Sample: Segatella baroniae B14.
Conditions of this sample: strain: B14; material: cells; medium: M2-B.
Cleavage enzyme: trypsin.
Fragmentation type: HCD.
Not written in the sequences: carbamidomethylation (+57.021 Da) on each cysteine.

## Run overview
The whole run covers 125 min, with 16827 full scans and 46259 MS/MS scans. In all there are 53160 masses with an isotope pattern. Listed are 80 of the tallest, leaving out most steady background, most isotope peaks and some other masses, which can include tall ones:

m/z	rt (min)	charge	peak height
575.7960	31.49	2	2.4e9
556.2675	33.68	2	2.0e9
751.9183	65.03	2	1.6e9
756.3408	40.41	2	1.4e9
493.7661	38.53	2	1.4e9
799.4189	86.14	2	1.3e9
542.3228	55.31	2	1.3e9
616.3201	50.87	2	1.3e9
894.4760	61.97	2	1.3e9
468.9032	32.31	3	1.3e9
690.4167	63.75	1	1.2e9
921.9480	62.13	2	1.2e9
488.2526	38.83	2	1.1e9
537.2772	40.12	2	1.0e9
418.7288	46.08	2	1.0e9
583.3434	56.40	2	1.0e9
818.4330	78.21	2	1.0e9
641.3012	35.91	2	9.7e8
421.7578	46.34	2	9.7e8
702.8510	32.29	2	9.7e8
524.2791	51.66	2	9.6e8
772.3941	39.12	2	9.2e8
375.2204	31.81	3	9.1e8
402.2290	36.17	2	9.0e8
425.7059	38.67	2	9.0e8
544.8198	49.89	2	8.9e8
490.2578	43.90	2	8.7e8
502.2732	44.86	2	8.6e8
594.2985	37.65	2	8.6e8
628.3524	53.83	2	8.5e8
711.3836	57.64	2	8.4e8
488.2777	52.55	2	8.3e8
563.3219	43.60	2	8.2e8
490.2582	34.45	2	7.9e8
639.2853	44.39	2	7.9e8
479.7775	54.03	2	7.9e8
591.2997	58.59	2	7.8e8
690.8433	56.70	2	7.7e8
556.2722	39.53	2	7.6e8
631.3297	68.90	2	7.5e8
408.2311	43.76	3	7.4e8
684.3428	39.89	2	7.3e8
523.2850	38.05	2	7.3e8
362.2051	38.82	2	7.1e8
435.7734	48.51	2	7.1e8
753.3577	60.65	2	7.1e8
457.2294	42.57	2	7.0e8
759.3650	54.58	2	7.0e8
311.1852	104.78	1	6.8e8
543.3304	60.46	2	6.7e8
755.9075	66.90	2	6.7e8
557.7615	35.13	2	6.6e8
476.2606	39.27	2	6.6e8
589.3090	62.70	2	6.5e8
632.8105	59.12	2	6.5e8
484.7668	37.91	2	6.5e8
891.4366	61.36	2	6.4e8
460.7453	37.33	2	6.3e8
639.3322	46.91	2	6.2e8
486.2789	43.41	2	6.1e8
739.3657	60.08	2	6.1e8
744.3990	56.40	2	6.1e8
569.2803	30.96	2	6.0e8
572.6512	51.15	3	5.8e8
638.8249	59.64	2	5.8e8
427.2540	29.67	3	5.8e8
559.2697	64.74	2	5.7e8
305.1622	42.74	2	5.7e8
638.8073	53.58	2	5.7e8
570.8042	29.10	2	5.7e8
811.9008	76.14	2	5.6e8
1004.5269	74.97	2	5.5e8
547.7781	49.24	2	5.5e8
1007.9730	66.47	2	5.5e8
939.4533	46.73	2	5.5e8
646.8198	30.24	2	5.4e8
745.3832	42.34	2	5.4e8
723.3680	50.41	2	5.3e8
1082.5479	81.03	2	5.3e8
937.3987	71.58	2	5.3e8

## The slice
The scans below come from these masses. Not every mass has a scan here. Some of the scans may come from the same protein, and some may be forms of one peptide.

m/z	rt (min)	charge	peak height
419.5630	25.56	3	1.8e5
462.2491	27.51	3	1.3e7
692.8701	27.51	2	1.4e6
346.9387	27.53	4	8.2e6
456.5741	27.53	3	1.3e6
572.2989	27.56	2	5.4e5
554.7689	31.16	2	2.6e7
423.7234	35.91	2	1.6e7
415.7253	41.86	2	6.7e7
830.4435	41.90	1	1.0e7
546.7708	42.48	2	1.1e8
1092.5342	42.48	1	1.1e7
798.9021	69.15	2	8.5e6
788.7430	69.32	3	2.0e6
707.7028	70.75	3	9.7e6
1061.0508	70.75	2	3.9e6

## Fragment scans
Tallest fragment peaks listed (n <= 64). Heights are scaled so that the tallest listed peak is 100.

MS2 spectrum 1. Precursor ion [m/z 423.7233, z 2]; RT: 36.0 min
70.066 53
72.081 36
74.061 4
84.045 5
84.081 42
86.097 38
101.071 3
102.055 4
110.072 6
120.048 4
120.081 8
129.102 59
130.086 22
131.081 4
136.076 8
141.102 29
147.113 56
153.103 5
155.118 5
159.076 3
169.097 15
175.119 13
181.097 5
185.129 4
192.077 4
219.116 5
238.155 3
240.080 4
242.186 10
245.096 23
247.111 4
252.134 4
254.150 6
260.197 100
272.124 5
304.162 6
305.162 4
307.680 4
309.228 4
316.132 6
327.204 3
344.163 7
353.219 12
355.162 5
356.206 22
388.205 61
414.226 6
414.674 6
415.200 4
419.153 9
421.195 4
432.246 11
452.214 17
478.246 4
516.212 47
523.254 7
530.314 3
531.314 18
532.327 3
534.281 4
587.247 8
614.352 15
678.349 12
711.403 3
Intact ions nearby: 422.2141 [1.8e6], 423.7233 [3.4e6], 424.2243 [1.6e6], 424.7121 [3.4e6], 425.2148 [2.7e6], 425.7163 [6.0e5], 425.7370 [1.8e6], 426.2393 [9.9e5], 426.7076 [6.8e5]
Candidate peptides: {"APM(+15.99)VGDIK": "confident, 99%"}
Protein: Uncharacterized protein (PBR_0995, D8DXE7, Segatella baroniae)
Identified fragments: 70.07 -> immonium P; 72.08 -> immonium V; 84.08 -> immonium K-NH3; 86.10 -> immonium L/I; 129.10 -> y1-H2O+; 130.09 -> y1-NH3+; 141.10 -> a2+; 147.11 -> y1+; 169.10 -> b2+; 219.12 -> int. M(+15.99)V-CO; 242.19 -> y2-H2O+; 245.10 -> int. PM(+15.99); 247.11 -> int. M(+15.99)V; 252.13 -> b3-CH4SO+; 260.20 -> y2+; 272.12 -> int. VGD; 316.13 -> b3+; 344.16 -> int. PM(+15.99)V; 356.21 -> y7-CH4SO++; 388.21 -> y7++; 415.20 -> b4+; 432.25 -> y4+; 516.21 -> int. PM(+15.99)VGD; 523.25 -> b6-CH4SO+; 531.31 -> y5+; 587.25 -> b6+; 614.35 -> y6-CH4SO+; 678.35 -> y6+; 711.40 -> y7-CH4SO+

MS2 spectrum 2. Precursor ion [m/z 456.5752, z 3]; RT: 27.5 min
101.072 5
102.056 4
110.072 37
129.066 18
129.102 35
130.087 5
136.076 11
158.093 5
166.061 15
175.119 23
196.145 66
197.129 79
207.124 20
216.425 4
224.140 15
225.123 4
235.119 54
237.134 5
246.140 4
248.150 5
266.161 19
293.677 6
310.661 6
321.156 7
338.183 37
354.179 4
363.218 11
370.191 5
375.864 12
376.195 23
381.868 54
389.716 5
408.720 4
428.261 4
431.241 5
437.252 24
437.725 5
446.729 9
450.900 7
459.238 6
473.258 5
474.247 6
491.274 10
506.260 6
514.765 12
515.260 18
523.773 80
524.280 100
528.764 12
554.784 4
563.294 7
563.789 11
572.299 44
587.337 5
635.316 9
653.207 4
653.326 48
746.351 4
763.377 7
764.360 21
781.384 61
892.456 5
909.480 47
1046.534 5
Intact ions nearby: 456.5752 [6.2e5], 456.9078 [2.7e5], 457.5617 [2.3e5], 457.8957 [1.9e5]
Candidate peptides: {"(-17.03)-QIPHKQESVYR": "confident, 99%"}
Protein: Uncharacterized protein (PBR_0995, D8DXE7, Segatella baroniae)
Identified fragments: 101.07 -> immonium Q; 102.06 -> immonium E; 110.07 -> immonium H; 136.08 -> immonium Y; 158.09 -> y1-NH3+; 175.12 -> y1+; 197.13 -> a2+; 207.12 -> int. PH-CO; 225.12 -> b2+; 235.12 -> int. PH; 266.16 -> int. HK; 321.16 -> y2-NH3+; 338.18 -> y2+; 381.87 -> y9+++; 431.24 -> a4+; 437.25 -> y3+; 446.73 -> y7-NH3++; 450.90 -> precursor-NH3+++; 459.24 -> b4+; 491.27 -> int. PHKQ; 514.77 -> y8-H2O++; 515.26 -> y8-NH3++; 523.77 -> y8++; 524.28 -> y4+; 563.29 -> y9-H2O++; 563.79 -> y9-NH3++; 572.30 -> y9++; 587.34 -> b5+; 635.32 -> y5-H2O+; 653.33 -> y5+; 763.38 -> y6-H2O+; 764.36 -> y6-NH3+; 781.38 -> y6+; 892.46 -> y7-NH3+; 909.48 -> y7+; 1046.53 -> y8+

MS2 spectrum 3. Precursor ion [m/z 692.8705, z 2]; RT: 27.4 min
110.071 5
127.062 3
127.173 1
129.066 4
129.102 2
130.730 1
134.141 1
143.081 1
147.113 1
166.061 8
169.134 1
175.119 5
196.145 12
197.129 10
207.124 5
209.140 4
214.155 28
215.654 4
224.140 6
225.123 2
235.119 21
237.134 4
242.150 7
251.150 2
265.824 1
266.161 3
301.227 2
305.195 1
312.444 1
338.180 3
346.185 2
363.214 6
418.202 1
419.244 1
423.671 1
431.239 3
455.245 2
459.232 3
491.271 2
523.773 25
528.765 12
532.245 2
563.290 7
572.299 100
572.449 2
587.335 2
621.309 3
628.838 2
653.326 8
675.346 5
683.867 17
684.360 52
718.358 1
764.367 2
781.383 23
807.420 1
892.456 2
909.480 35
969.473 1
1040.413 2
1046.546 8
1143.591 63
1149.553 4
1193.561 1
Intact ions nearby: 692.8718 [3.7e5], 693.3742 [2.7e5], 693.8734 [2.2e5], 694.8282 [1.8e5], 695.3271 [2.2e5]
Compared with scan 2, this peptide measures about 17.02 Da heavier. Shared peaks include scan 2's y1+, y2+, y5+, y6+, y7+, y8+, y8++ and y9++. Moved by the same mass: that scan's b2+ to 242.15.
Candidate peptides: {"QIPHKQESVYR": "confident, 99%"}
Protein: Uncharacterized protein (PBR_0995, D8DXE7, Segatella baroniae)
Identified fragments: 110.07 -> immonium H; 175.12 -> y1+; 207.12 -> int. PH-CO; 214.16 -> a2+; 224.14 -> b2-H2O+; 225.12 -> b2-NH3+; 235.12 -> int. PH; 242.15 -> b2+; 266.16 -> int. HK; 338.18 -> y2+; 363.21 -> int. PHK; 419.24 -> y3-H2O+; 455.25 -> y7++; 459.23 -> b4-NH3+; 491.27 -> int. PHKQ; 523.77 -> y8++; 563.29 -> y9-H2O++; 572.30 -> y9++; 587.34 -> b5-NH3+; 628.84 -> y10++; 653.33 -> y5+; 683.87 -> precursor-H2O++; 684.36 -> precursor-NH3++; 781.38 -> y6+; 892.46 -> y7-NH3+; 909.48 -> y7+; 1046.55 -> y8+; 1143.59 -> y9+

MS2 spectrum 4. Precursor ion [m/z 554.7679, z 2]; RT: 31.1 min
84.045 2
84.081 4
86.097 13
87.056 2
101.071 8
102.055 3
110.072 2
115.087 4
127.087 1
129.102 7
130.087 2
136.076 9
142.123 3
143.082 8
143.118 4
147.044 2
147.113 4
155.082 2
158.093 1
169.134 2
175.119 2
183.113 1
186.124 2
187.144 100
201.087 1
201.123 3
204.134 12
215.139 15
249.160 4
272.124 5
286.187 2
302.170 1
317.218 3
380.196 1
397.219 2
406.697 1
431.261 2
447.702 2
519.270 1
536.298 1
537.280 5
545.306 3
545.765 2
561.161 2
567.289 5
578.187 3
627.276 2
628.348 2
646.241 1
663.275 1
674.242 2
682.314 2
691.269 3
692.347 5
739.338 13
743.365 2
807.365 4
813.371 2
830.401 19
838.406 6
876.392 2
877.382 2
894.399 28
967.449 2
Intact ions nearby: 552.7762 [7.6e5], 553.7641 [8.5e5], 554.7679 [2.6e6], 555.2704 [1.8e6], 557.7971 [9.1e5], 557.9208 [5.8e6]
Candidate peptides: {"TLSDM(+15.99)NNIGK": "confident, 99%"}
Protein: Uncharacterized protein (PBR_0995, D8DXE7, Segatella baroniae)
Identified fragments: 84.08 -> immonium K-NH3; 86.10 -> immonium L/I; 87.06 -> immonium N; 129.10 -> y1-H2O+; 130.09 -> y1-NH3+; 147.11 -> y1+; 183.11 -> int. LS-H2O; 186.12 -> y2-H2O+; 187.14 -> a2+; 201.12 -> int. LS; 204.13 -> y2+; 215.14 -> b2+; 302.17 -> b3+; 317.22 -> y3+; 431.26 -> y4+; 447.70 -> y8++; 545.31 -> y5+; 545.77 -> precursor-H2O++; 692.35 -> y6+; 743.37 -> y7-CH4SO+; 807.37 -> y7+; 830.40 -> y8-CH4SO+; 876.39 -> y8-H2O+; 877.38 -> y8-NH3+; 894.40 -> y8+
Further peaks fit a co-eluting peptide: AAEVGDTQYR, charge 2, m/z 555.26; its peaks: 143.08 -> b2+; 175.12 -> y1+; 272.12 -> b3+; 567.29 -> y4+; 682.31 -> y5+; 739.34 -> y6+; 838.41 -> y7+; 967.45 -> y8+

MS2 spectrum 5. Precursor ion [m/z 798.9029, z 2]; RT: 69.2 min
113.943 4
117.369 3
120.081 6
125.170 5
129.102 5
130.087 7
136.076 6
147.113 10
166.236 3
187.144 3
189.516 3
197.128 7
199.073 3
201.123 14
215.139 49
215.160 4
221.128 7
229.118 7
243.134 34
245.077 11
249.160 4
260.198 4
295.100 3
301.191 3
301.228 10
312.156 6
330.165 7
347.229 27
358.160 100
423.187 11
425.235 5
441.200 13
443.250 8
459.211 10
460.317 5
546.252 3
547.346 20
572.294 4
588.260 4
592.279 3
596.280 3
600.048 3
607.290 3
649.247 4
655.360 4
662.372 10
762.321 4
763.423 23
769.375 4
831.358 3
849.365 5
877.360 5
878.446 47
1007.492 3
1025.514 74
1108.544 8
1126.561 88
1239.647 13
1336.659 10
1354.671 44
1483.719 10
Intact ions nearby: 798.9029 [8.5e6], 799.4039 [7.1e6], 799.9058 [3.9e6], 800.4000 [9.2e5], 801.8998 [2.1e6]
Candidate peptides: {"IEDLTFDTDSISIK": "confident, 99%"}
Protein: Uncharacterized protein (PBR_0995, D8DXE7, Segatella baroniae)
Identified fragments: 120.08 -> immonium F; 129.10 -> y1-H2O+; 130.09 -> y1-NH3+; 147.11 -> y1+; 201.12 -> int. SI; 215.14 -> a2+; 229.12 -> int. DL; 243.13 -> b2+; 245.08 -> int. ED; 260.20 -> y2+; 330.17 -> a3+; 347.23 -> y3+; 358.16 -> b3+; 459.21 -> int. EDLT; 460.32 -> y4+; 547.35 -> y5+; 572.29 -> b5+; 662.37 -> y6+; 763.42 -> y7+; 878.45 -> y8+; 1025.51 -> y9+; 1108.54 -> y10-H2O+; 1126.56 -> y10+; 1239.65 -> y11+; 1336.66 -> y12-H2O+; 1354.67 -> y12+; 1483.72 -> y13+

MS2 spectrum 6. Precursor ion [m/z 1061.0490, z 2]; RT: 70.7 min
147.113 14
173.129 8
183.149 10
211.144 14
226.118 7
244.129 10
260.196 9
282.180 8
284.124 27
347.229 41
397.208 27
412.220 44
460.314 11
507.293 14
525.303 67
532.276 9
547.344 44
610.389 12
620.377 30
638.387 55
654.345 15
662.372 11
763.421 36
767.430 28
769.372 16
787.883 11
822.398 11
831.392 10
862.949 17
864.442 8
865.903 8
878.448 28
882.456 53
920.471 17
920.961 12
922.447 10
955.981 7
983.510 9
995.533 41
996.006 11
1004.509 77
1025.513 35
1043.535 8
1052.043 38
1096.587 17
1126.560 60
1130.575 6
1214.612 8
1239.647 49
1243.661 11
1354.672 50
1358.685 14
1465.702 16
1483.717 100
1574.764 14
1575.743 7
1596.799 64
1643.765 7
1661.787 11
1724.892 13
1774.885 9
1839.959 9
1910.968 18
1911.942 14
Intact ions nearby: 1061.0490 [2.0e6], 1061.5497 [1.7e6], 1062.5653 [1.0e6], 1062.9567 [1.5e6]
Compared with scan 5, the neutral mass is about 524.29 Da heavier. The peaks in common include that scan's y6+, y7+, y8+, y9+, y10+, y11+, y12+ and y13+. Moved by the same mass: scan 5's b2+ to 767.43 (b7+ here), b3+ to 882.46 (b8+ here), b5+ to 1096.59 (b10+ here).
Candidate peptides: {"IPADKIEDLTFDTDSISIK": "confident, 99%"}
Protein: Uncharacterized protein (PBR_0995, D8DXE7, Segatella baroniae)
Identified fragments: 147.11 -> y1+; 183.15 -> a2+; 211.14 -> b2+; 244.13 -> int. DK; 260.20 -> y2+; 282.18 -> b3+; 284.12 -> int. PAD; 347.23 -> y3+; 397.21 -> b4+; 412.22 -> int. PADK; 460.31 -> y4+; 507.29 -> b5-H2O+; 525.30 -> b5+; 547.34 -> y5+; 610.39 -> a6+; 620.38 -> b6-H2O+; 638.39 -> b6+; 654.35 -> int. PADKIE; 662.37 -> y6+; 763.42 -> y7+; 767.43 -> b7+; 787.88 -> b14++; 822.40 -> b15-H2O++; 831.39 -> b15++; 862.95 -> y15++; 864.44 -> b8-H2O+; 878.45 -> y8+; 882.46 -> b8+; 920.47 -> y16++; 922.45 -> b17-H2O++; 955.98 -> y17++; 995.53 -> b9+; 1004.51 -> y18++; 1025.51 -> y9+; 1052.04 -> precursor-H2O++; 1096.59 -> b10+; 1126.56 -> y10+; 1239.65 -> y11+; 1243.66 -> b11+; 1354.67 -> y12+; 1358.69 -> b12+; 1465.70 -> y13-H2O+; 1483.72 -> y13+; 1574.76 -> b14+; 1596.80 -> y14+; 1643.77 -> b15-H2O+; 1661.79 -> b15+; 1724.89 -> y15+; 1774.89 -> b16+; 1910.97 -> y17+

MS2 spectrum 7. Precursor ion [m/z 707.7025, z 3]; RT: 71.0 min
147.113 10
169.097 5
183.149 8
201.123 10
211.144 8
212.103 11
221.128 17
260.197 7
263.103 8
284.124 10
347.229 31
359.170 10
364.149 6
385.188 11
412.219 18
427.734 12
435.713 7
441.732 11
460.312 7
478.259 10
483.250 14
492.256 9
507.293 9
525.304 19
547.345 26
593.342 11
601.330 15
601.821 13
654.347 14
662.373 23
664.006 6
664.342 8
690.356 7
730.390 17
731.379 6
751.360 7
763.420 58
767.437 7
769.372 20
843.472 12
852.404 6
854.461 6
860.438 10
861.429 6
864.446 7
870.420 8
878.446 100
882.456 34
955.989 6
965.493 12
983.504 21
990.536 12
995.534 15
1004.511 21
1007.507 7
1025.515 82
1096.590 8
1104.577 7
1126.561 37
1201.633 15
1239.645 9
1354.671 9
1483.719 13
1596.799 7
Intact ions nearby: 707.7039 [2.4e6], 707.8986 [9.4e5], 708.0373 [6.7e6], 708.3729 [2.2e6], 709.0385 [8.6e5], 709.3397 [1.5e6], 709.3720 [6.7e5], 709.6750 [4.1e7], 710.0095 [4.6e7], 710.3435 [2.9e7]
Same neutral mass as scan 6, at another charge and at about the same time. Recurring here: that scan's y9+, y10+, y11+, y12+, y13+, y14+, y17++ and y18++.
Candidate peptides: {"IPADKIEDLTFDTDSISIK": "confident, 99%"}
Protein: Uncharacterized protein (PBR_0995, D8DXE7, Segatella baroniae)
Identified fragments: 147.11 -> y1+; 169.10 -> int. PA; 183.15 -> a2+; 201.12 -> int. SI; 211.14 -> b2+; 260.20 -> y2+; 263.10 -> int. FD; 284.12 -> int. PAD; 347.23 -> y3+; 364.15 -> int. TFD; 412.22 -> int. PADK; 441.73 -> b8++; 460.31 -> y4+; 507.29 -> b5-H2O+; 525.30 -> b5+; 547.35 -> y5+; 654.35 -> int. PADKIE; 662.37 -> y6+; 763.42 -> y7+; 854.46 -> a8+; 860.44 -> y8-H2O+; 864.45 -> b8-H2O+; 878.45 -> y8+; 882.46 -> b8+; 955.99 -> y17++; 995.53 -> b9+; 1004.51 -> y18++; 1007.51 -> y9-H2O+; 1025.52 -> y9+; 1096.59 -> b10+; 1126.56 -> y10+; 1239.65 -> y11+; 1354.67 -> y12+; 1483.72 -> y13+; 1596.80 -> y14+
Further peaks fit a co-eluting peptide: VIPNFIQQVAER, charge 2, m/z 707.39; its peaks: 843.47 -> y7+; 990.54 -> y8+; 1104.58 -> y9+; 1201.63 -> y10+

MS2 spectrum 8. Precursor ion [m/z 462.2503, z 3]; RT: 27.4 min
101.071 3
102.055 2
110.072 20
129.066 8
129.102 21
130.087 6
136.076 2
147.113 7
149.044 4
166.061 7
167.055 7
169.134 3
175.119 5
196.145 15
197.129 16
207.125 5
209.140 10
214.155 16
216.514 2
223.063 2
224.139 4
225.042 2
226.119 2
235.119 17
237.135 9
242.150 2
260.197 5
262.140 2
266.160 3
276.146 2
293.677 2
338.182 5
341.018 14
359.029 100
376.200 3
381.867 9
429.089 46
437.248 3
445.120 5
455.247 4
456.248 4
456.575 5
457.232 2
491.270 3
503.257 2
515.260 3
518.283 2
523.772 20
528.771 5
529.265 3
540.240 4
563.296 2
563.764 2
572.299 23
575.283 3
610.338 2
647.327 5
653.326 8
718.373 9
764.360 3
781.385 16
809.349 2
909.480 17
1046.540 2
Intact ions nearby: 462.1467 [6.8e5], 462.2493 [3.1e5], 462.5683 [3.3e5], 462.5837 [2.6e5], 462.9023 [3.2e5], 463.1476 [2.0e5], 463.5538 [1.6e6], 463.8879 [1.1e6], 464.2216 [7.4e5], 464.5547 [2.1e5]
Same neutral mass as scan 3, at another charge and at about the same time. Recurring here: that scan's y2+, y5+, y6+, y7+, y7++, y8+, y8++ and y9++.
Candidate peptides: {"QIPHKQESVYR": "confident, 99%"}
Protein: Uncharacterized protein (PBR_0995, D8DXE7, Segatella baroniae)
Identified fragments: 101.07 -> a1+; 102.06 -> immonium E; 110.07 -> immonium H; 136.08 -> immonium Y; 175.12 -> y1+; 214.16 -> a2+; 224.14 -> b2-H2O+; 242.15 -> b2+; 293.68 -> b5-H2O++; 338.18 -> y2+; 381.87 -> y9+++; 437.25 -> y3+; 455.25 -> y7++; 456.25 -> precursor-H2O+++; 456.58 -> precursor-NH3+++; 491.27 -> int. PHKQ; 515.26 -> y8-NH3++; 523.77 -> y8++; 563.30 -> y9-H2O++; 572.30 -> y9++; 653.33 -> y5+; 764.36 -> y6-NH3+; 781.39 -> y6+; 909.48 -> y7+; 1046.54 -> y8+

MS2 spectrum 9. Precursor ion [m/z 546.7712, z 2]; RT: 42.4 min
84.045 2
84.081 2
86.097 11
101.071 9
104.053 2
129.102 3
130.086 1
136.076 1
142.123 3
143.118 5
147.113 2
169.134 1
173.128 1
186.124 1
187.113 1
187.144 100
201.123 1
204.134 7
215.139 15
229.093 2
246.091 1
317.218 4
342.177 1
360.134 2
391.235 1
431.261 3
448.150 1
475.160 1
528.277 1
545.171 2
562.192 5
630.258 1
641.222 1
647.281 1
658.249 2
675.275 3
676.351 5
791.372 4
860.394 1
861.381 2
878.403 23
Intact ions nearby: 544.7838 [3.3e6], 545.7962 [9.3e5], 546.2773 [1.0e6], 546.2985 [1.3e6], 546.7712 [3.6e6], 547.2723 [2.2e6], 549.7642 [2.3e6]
Compared with scan 4, this peptide measures about 15.99 Da lighter. Recurring here: scan 4's b2+, y1+, y2+, y3+ and y4+. Moved by the same mass: scan 4's y6+ to 676.35, y7+ to 791.37, y8+ to 878.40.
Candidate peptides: {"TLSDMNNIGK": "confident, 99%"}
Protein: Uncharacterized protein (PBR_0995, D8DXE7, Segatella baroniae)
Identified fragments: 84.08 -> immonium K-NH3; 86.10 -> immonium L/I; 104.05 -> immonium M; 129.10 -> y1-H2O+; 130.09 -> y1-NH3+; 147.11 -> y1+; 173.13 -> int. LS-CO; 186.12 -> y2-H2O+; 187.14 -> a2+; 201.12 -> int. LS; 204.13 -> y2+; 215.14 -> b2+; 229.09 -> int. NN; 246.09 -> int. MN; 317.22 -> y3+; 342.18 -> int. NNI; 360.13 -> int. MNN; 431.26 -> y4+; 448.15 -> int. SDMN; 475.16 -> int. DMNN; 528.28 -> y5-NH3+; 676.35 -> y6+; 791.37 -> y7+; 860.39 -> y8-H2O+; 861.38 -> y8-NH3+; 878.40 -> y8+

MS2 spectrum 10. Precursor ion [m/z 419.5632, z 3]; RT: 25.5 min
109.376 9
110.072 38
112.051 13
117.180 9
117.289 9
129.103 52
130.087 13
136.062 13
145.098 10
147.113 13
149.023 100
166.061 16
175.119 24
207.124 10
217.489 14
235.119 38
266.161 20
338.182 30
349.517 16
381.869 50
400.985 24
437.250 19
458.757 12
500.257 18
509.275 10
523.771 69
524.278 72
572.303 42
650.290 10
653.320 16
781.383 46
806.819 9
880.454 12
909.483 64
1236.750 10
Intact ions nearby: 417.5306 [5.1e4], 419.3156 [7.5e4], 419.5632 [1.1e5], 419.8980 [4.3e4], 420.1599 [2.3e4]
Relative to scan 3, this peptide measures about 128.06 Da lighter. Shared peaks include that scan's y1+, y2+, y5+, y6+, y7+, y8++ and y9++.
Candidate peptides: {"IPHKQESVYR": "confident, 99%"}
Protein: Uncharacterized protein (PBR_0995, D8DXE7, Segatella baroniae)
Identified fragments: 110.07 -> immonium H; 175.12 -> y1+; 207.12 -> int. PH-CO; 235.12 -> int. PH; 266.16 -> int. HK; 338.18 -> y2+; 349.52 -> y8+++; 381.87 -> y9+++; 437.25 -> y3+; 523.77 -> y8++; 524.28 -> y4+; 572.30 -> y9++; 653.32 -> y5+; 781.38 -> y6+; 909.48 -> y7+

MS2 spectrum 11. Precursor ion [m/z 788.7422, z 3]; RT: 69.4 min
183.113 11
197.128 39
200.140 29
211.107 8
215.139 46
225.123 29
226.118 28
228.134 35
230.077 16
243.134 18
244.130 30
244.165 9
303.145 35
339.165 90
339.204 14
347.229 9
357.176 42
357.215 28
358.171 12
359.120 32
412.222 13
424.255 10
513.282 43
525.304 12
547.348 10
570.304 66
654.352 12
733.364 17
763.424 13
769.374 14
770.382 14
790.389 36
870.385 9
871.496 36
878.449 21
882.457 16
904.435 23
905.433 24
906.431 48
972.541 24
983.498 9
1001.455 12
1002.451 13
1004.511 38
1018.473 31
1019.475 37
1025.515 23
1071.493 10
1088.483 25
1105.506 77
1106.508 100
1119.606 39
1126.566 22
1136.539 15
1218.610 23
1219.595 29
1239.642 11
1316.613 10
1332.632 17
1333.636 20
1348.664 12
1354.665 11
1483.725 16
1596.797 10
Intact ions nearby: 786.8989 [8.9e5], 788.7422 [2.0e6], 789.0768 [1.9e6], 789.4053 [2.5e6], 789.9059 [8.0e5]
Relative to scan 7, the neutral mass is about 243.12 Da heavier. Recurring here: scan 7's y8+, y9+, y10+, y11+, y12+, y13+, y14+ and y18++.
Candidate peptides: {"DKIPADKIEDLTFDTDSISIK": "confident, 99%"}
Protein: Uncharacterized protein (PBR_0995, D8DXE7, Segatella baroniae)
Identified fragments: 226.12 -> b2-H2O+; 244.13 -> b2+; 339.20 -> b3-H2O+; 347.23 -> y3+; 357.22 -> b3+; 412.22 -> int. PADK; 525.30 -> b5+; 547.35 -> y5+; 654.35 -> int. PADKIE; 733.36 -> y13-H2O++; 763.42 -> y7+; 790.39 -> y14-NH3++; 878.45 -> y8+; 1004.51 -> y18++; 1025.52 -> y9+; 1126.57 -> y10+; 1239.64 -> y11+; 1354.67 -> y12+; 1483.73 -> y13+; 1596.80 -> y14+
Further peaks fit a co-eluting peptide: DNEVFTPTDLINAK, charge 2, m/z 788.89; its peaks: 230.08 -> b2+; 359.12 -> b3+; 871.50 -> y8+; 972.54 -> y9+; 1119.61 -> y10+

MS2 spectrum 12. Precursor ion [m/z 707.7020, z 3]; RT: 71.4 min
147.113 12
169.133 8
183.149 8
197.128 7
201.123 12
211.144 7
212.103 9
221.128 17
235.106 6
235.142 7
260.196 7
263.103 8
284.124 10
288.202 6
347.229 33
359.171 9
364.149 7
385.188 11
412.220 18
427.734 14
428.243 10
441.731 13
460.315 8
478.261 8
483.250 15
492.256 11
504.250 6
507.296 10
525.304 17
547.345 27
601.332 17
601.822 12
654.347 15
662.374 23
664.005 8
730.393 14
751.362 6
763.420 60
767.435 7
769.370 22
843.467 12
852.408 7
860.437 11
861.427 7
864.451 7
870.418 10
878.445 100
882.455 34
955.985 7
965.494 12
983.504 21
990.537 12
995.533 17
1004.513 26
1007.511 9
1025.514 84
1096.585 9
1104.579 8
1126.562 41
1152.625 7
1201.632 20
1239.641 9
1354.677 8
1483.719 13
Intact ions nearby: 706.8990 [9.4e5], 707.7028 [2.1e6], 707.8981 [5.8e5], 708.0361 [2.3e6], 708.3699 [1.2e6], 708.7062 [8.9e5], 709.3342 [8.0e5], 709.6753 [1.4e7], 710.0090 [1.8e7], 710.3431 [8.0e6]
The same neutral mass as scan 6, in a different charge state. Recurring here: that scan's y8+, y9+, y10+, y11+, y12+, y13+, y17++ and y18++.
Candidate peptides: {"IPADKIEDLTFDTDSISIK": "confident, 99%"}
Protein: Uncharacterized protein (PBR_0995, D8DXE7, Segatella baroniae)
Identified fragments: 147.11 -> y1+; 183.15 -> a2+; 201.12 -> int. SI; 211.14 -> b2+; 235.11 -> int. FD-CO; 260.20 -> y2+; 263.10 -> int. FD; 284.12 -> int. PAD; 347.23 -> y3+; 364.15 -> int. TFD; 412.22 -> int. PADK; 441.73 -> b8++; 460.32 -> y4+; 504.25 -> y9-H2O++; 507.30 -> b5-H2O+; 525.30 -> b5+; 547.35 -> y5+; 654.35 -> int. PADKIE; 662.37 -> y6+; 763.42 -> y7+; 767.44 -> b7+; 860.44 -> y8-H2O+; 861.43 -> y8-NH3+; 864.45 -> b8-H2O+; 878.45 -> y8+; 882.46 -> b8+; 955.99 -> y17++; 995.53 -> b9+; 1004.51 -> y18++; 1007.51 -> y9-H2O+; 1025.51 -> y9+; 1096.59 -> b10+; 1126.56 -> y10+; 1239.64 -> y11+; 1354.68 -> y12+; 1483.72 -> y13+
Further peaks fit a co-eluting peptide: VIPNFIQQVAER, charge 2, m/z 707.39; its peaks: 843.47 -> y7+; 990.54 -> y8+; 1104.58 -> y9+; 1201.63 -> y10+

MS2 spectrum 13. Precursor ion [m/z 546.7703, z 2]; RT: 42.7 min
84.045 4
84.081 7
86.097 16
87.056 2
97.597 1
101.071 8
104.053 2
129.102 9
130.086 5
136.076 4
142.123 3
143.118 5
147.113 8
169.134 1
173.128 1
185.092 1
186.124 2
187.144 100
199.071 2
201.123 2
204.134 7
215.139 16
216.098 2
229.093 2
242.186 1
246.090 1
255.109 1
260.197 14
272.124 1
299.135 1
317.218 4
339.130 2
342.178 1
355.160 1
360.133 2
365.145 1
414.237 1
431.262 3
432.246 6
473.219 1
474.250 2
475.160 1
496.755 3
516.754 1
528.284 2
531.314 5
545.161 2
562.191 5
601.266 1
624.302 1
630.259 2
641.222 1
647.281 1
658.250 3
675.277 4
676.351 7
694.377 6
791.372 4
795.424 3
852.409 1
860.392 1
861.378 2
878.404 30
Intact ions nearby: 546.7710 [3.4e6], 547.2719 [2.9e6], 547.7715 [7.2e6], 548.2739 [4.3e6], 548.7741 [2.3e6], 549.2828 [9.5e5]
The same precursor as scan 9 and at about the same time. The peaks in common include scan 9's b2+, y1+, y2+, y3+, y4+, y6+, y7+ and y8+.
Candidate peptides: {"TLSDMNNIGK": "confident, 99%"}
Protein: Uncharacterized protein (PBR_0995, D8DXE7, Segatella baroniae)
Identified fragments: 84.08 -> immonium K-NH3; 86.10 -> immonium L/I; 87.06 -> immonium N; 104.05 -> immonium M; 129.10 -> y1-H2O+; 130.09 -> y1-NH3+; 147.11 -> y1+; 173.13 -> int. LS-CO; 186.12 -> y2-H2O+; 187.14 -> a2+; 201.12 -> int. LS; 204.13 -> y2+; 215.14 -> b2+; 229.09 -> int. NN; 246.09 -> int. MN; 317.22 -> y3+; 342.18 -> int. NNI; 360.13 -> int. MNN; 414.24 -> y4-NH3+; 431.26 -> y4+; 473.22 -> int. MNNI; 475.16 -> int. DMNN; 676.35 -> y6+; 791.37 -> y7+; 860.39 -> y8-H2O+; 861.38 -> y8-NH3+; 878.40 -> y8+

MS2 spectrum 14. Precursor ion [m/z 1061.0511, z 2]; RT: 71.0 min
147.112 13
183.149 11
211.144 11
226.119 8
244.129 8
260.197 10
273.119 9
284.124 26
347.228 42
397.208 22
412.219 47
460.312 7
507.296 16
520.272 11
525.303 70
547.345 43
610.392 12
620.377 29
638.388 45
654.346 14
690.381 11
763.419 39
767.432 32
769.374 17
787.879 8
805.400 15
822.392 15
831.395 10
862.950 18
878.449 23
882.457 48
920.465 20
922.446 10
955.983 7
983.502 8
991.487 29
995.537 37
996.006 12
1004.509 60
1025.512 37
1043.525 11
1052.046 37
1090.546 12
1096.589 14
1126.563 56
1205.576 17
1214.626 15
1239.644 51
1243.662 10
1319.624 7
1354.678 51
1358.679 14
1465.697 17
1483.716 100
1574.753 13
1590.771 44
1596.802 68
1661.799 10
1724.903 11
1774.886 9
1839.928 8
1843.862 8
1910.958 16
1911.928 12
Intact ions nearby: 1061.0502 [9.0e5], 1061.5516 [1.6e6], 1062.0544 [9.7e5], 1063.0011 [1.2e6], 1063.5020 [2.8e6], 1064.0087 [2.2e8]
Same neutral mass as scan 7, at another charge and at about the same time. The peaks in common include scan 7's y9+, y10+, y11+, y12+, y13+, y14+, y17++ and y18++.
Candidate peptides: {"IPADKIEDLTFDTDSISIK": "confident, 99%"}
Protein: Uncharacterized protein (PBR_0995, D8DXE7, Segatella baroniae)
Identified fragments: 147.11 -> y1+; 183.15 -> a2+; 211.14 -> b2+; 244.13 -> int. DK; 260.20 -> y2+; 284.12 -> int. PAD; 347.23 -> y3+; 397.21 -> b4+; 412.22 -> int. PADK; 460.31 -> y4+; 507.30 -> b5-H2O+; 525.30 -> b5+; 547.35 -> y5+; 610.39 -> a6+; 620.38 -> b6-H2O+; 638.39 -> b6+; 654.35 -> int. PADKIE; 763.42 -> y7+; 767.43 -> b7+; 787.88 -> b14++; 822.39 -> b15-H2O++; 831.40 -> b15++; 862.95 -> y15++; 878.45 -> y8+; 882.46 -> b8+; 920.47 -> y16++; 922.45 -> b17-H2O++; 955.98 -> y17++; 995.54 -> b9+; 1004.51 -> y18++; 1025.51 -> y9+; 1052.05 -> precursor-H2O++; 1096.59 -> b10+; 1126.56 -> y10+; 1239.64 -> y11+; 1243.66 -> b11+; 1354.68 -> y12+; 1358.68 -> b12+; 1465.70 -> y13-H2O+; 1483.72 -> y13+; 1574.75 -> b14+; 1596.80 -> y14+; 1661.80 -> b15+; 1724.90 -> y15+; 1774.89 -> b16+; 1839.93 -> y16+; 1910.96 -> y17+

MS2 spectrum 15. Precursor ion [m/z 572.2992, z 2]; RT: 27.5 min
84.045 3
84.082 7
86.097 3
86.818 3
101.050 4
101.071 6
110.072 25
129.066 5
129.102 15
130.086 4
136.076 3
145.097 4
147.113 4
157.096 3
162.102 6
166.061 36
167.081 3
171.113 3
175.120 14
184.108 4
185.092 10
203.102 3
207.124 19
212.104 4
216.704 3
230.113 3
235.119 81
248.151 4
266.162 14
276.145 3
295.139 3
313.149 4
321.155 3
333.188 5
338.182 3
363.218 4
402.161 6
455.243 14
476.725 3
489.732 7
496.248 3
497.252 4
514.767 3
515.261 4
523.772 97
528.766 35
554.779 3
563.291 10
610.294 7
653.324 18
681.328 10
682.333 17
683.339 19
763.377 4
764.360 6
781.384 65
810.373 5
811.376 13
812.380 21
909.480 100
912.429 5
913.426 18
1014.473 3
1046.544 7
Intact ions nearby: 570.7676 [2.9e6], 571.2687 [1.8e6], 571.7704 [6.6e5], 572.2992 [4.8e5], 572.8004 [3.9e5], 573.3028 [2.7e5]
Compared with scan 10, this peptide measures about 113.08 Da lighter. Recurring here: scan 10's y1+, y2+, y5+, y6+, y7+ and y8++.
Candidate peptides: {"PHKQESVYR": "confident, 99%"}
Protein: Uncharacterized protein (PBR_0995, D8DXE7, Segatella baroniae)
Identified fragments: 84.05 -> immonium E-H2O; 84.08 -> immonium K-NH3; 101.07 -> immonium Q; 110.07 -> immonium H; 136.08 -> immonium Y; 175.12 -> y1+; 207.12 -> a2+; 235.12 -> b2+; 266.16 -> int. HK; 321.16 -> y2-NH3+; 338.18 -> y2+; 363.22 -> b3+; 455.24 -> y7++; 514.77 -> y8-H2O++; 515.26 -> y8-NH3++; 523.77 -> y8++; 563.29 -> precursor-H2O++; 653.32 -> y5+; 763.38 -> y6-H2O+; 764.36 -> y6-NH3+; 781.38 -> y6+; 909.48 -> y7+; 1046.54 -> y8+

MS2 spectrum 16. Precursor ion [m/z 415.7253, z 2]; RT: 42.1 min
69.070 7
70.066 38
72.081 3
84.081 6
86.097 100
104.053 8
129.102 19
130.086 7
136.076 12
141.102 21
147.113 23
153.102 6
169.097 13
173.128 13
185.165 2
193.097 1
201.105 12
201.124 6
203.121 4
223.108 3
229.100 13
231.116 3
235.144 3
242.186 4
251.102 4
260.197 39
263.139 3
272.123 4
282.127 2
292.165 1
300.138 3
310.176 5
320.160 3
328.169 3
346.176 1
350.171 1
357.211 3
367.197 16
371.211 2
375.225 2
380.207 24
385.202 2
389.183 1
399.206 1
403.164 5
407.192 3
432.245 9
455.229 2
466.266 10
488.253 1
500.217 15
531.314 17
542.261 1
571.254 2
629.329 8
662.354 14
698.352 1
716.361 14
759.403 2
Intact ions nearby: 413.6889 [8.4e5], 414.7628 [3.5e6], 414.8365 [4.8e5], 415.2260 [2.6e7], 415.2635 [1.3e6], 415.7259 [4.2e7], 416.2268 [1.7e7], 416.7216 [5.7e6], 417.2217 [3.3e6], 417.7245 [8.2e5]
Relative to scan 1, this peptide measures about 16.00 Da lighter. The peaks in common include that scan's b2+, y1+, y2+, y4+ and y5+. Shifted by that mass, divided by the ion's charge: that scan's b3+ to 300.14, b4+ to 399.21, b6+ to 571.25, y6+ to 662.35, y7++ to 380.21.
Candidate peptides: {"APMVGDIK": "confident, 99%"}
Protein: Uncharacterized protein (PBR_0995, D8DXE7, Segatella baroniae)
Identified fragments: 70.07 -> immonium P; 72.08 -> immonium V; 84.08 -> immonium K-NH3; 86.10 -> immonium L/I; 104.05 -> immonium M; 129.10 -> y1-H2O+; 130.09 -> y1-NH3+; 141.10 -> a2+; 147.11 -> y1+; 169.10 -> b2+; 201.11 -> int. PM-CO; 203.12 -> int. MV-CO; 229.10 -> int. PM; 231.12 -> int. MV; 242.19 -> y2-H2O+; 260.20 -> y2+; 272.12 -> int. VGD; 282.13 -> b3-H2O+; 300.14 -> b3+; 328.17 -> int. PMV; 357.21 -> y3-H2O+; 371.21 -> a4+; 375.23 -> y3+; 380.21 -> y7++; 399.21 -> b4+; 403.16 -> int. MVGD; 432.25 -> y4+; 500.22 -> int. PMVGD; 531.31 -> y5+; 571.25 -> b6+; 662.35 -> y6+; 759.40 -> y7+

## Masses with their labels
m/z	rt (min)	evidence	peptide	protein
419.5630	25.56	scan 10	IPHKQESVYR	Uncharacterized protein (D8DXE7)
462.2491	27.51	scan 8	QIPHKQESVYR	Uncharacterized protein (D8DXE7)
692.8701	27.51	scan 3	QIPHKQESVYR	Uncharacterized protein (D8DXE7)
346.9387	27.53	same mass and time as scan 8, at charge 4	QIPHKQESVYR	Uncharacterized protein (D8DXE7)
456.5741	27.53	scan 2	(-17.03)-QIPHKQESVYR	Uncharacterized protein (D8DXE7)
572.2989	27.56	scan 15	PHKQESVYR	Uncharacterized protein (D8DXE7)
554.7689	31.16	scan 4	TLSDM(+15.99)NNIGK	Uncharacterized protein (D8DXE7)
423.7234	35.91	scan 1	APM(+15.99)VGDIK	Uncharacterized protein (D8DXE7)
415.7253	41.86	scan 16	APMVGDIK	Uncharacterized protein (D8DXE7)
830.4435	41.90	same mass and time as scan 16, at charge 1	APMVGDIK	Uncharacterized protein (D8DXE7)
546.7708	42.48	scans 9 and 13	TLSDMNNIGK	Uncharacterized protein (D8DXE7)
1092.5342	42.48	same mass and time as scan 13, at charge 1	TLSDMNNIGK	Uncharacterized protein (D8DXE7)
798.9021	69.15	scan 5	IEDLTFDTDSISIK	Uncharacterized protein (D8DXE7)
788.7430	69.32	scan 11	DKIPADKIEDLTFDTDSISIK	Uncharacterized protein (D8DXE7)
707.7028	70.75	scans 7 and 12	IPADKIEDLTFDTDSISIK	Uncharacterized protein (D8DXE7)
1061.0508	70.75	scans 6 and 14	IPADKIEDLTFDTDSISIK	Uncharacterized protein (D8DXE7)

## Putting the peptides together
- Scans 1, 2, 3, 4, 5, 6, 7, 8, 9, 10, 11, 12, 13, 14, 15 and 16: 8 peptides of Uncharacterized protein (PBR_0995, D8DXE7, Segatella baroniae). These scans cover residues 11-31 and 34-62 of its 139 residues.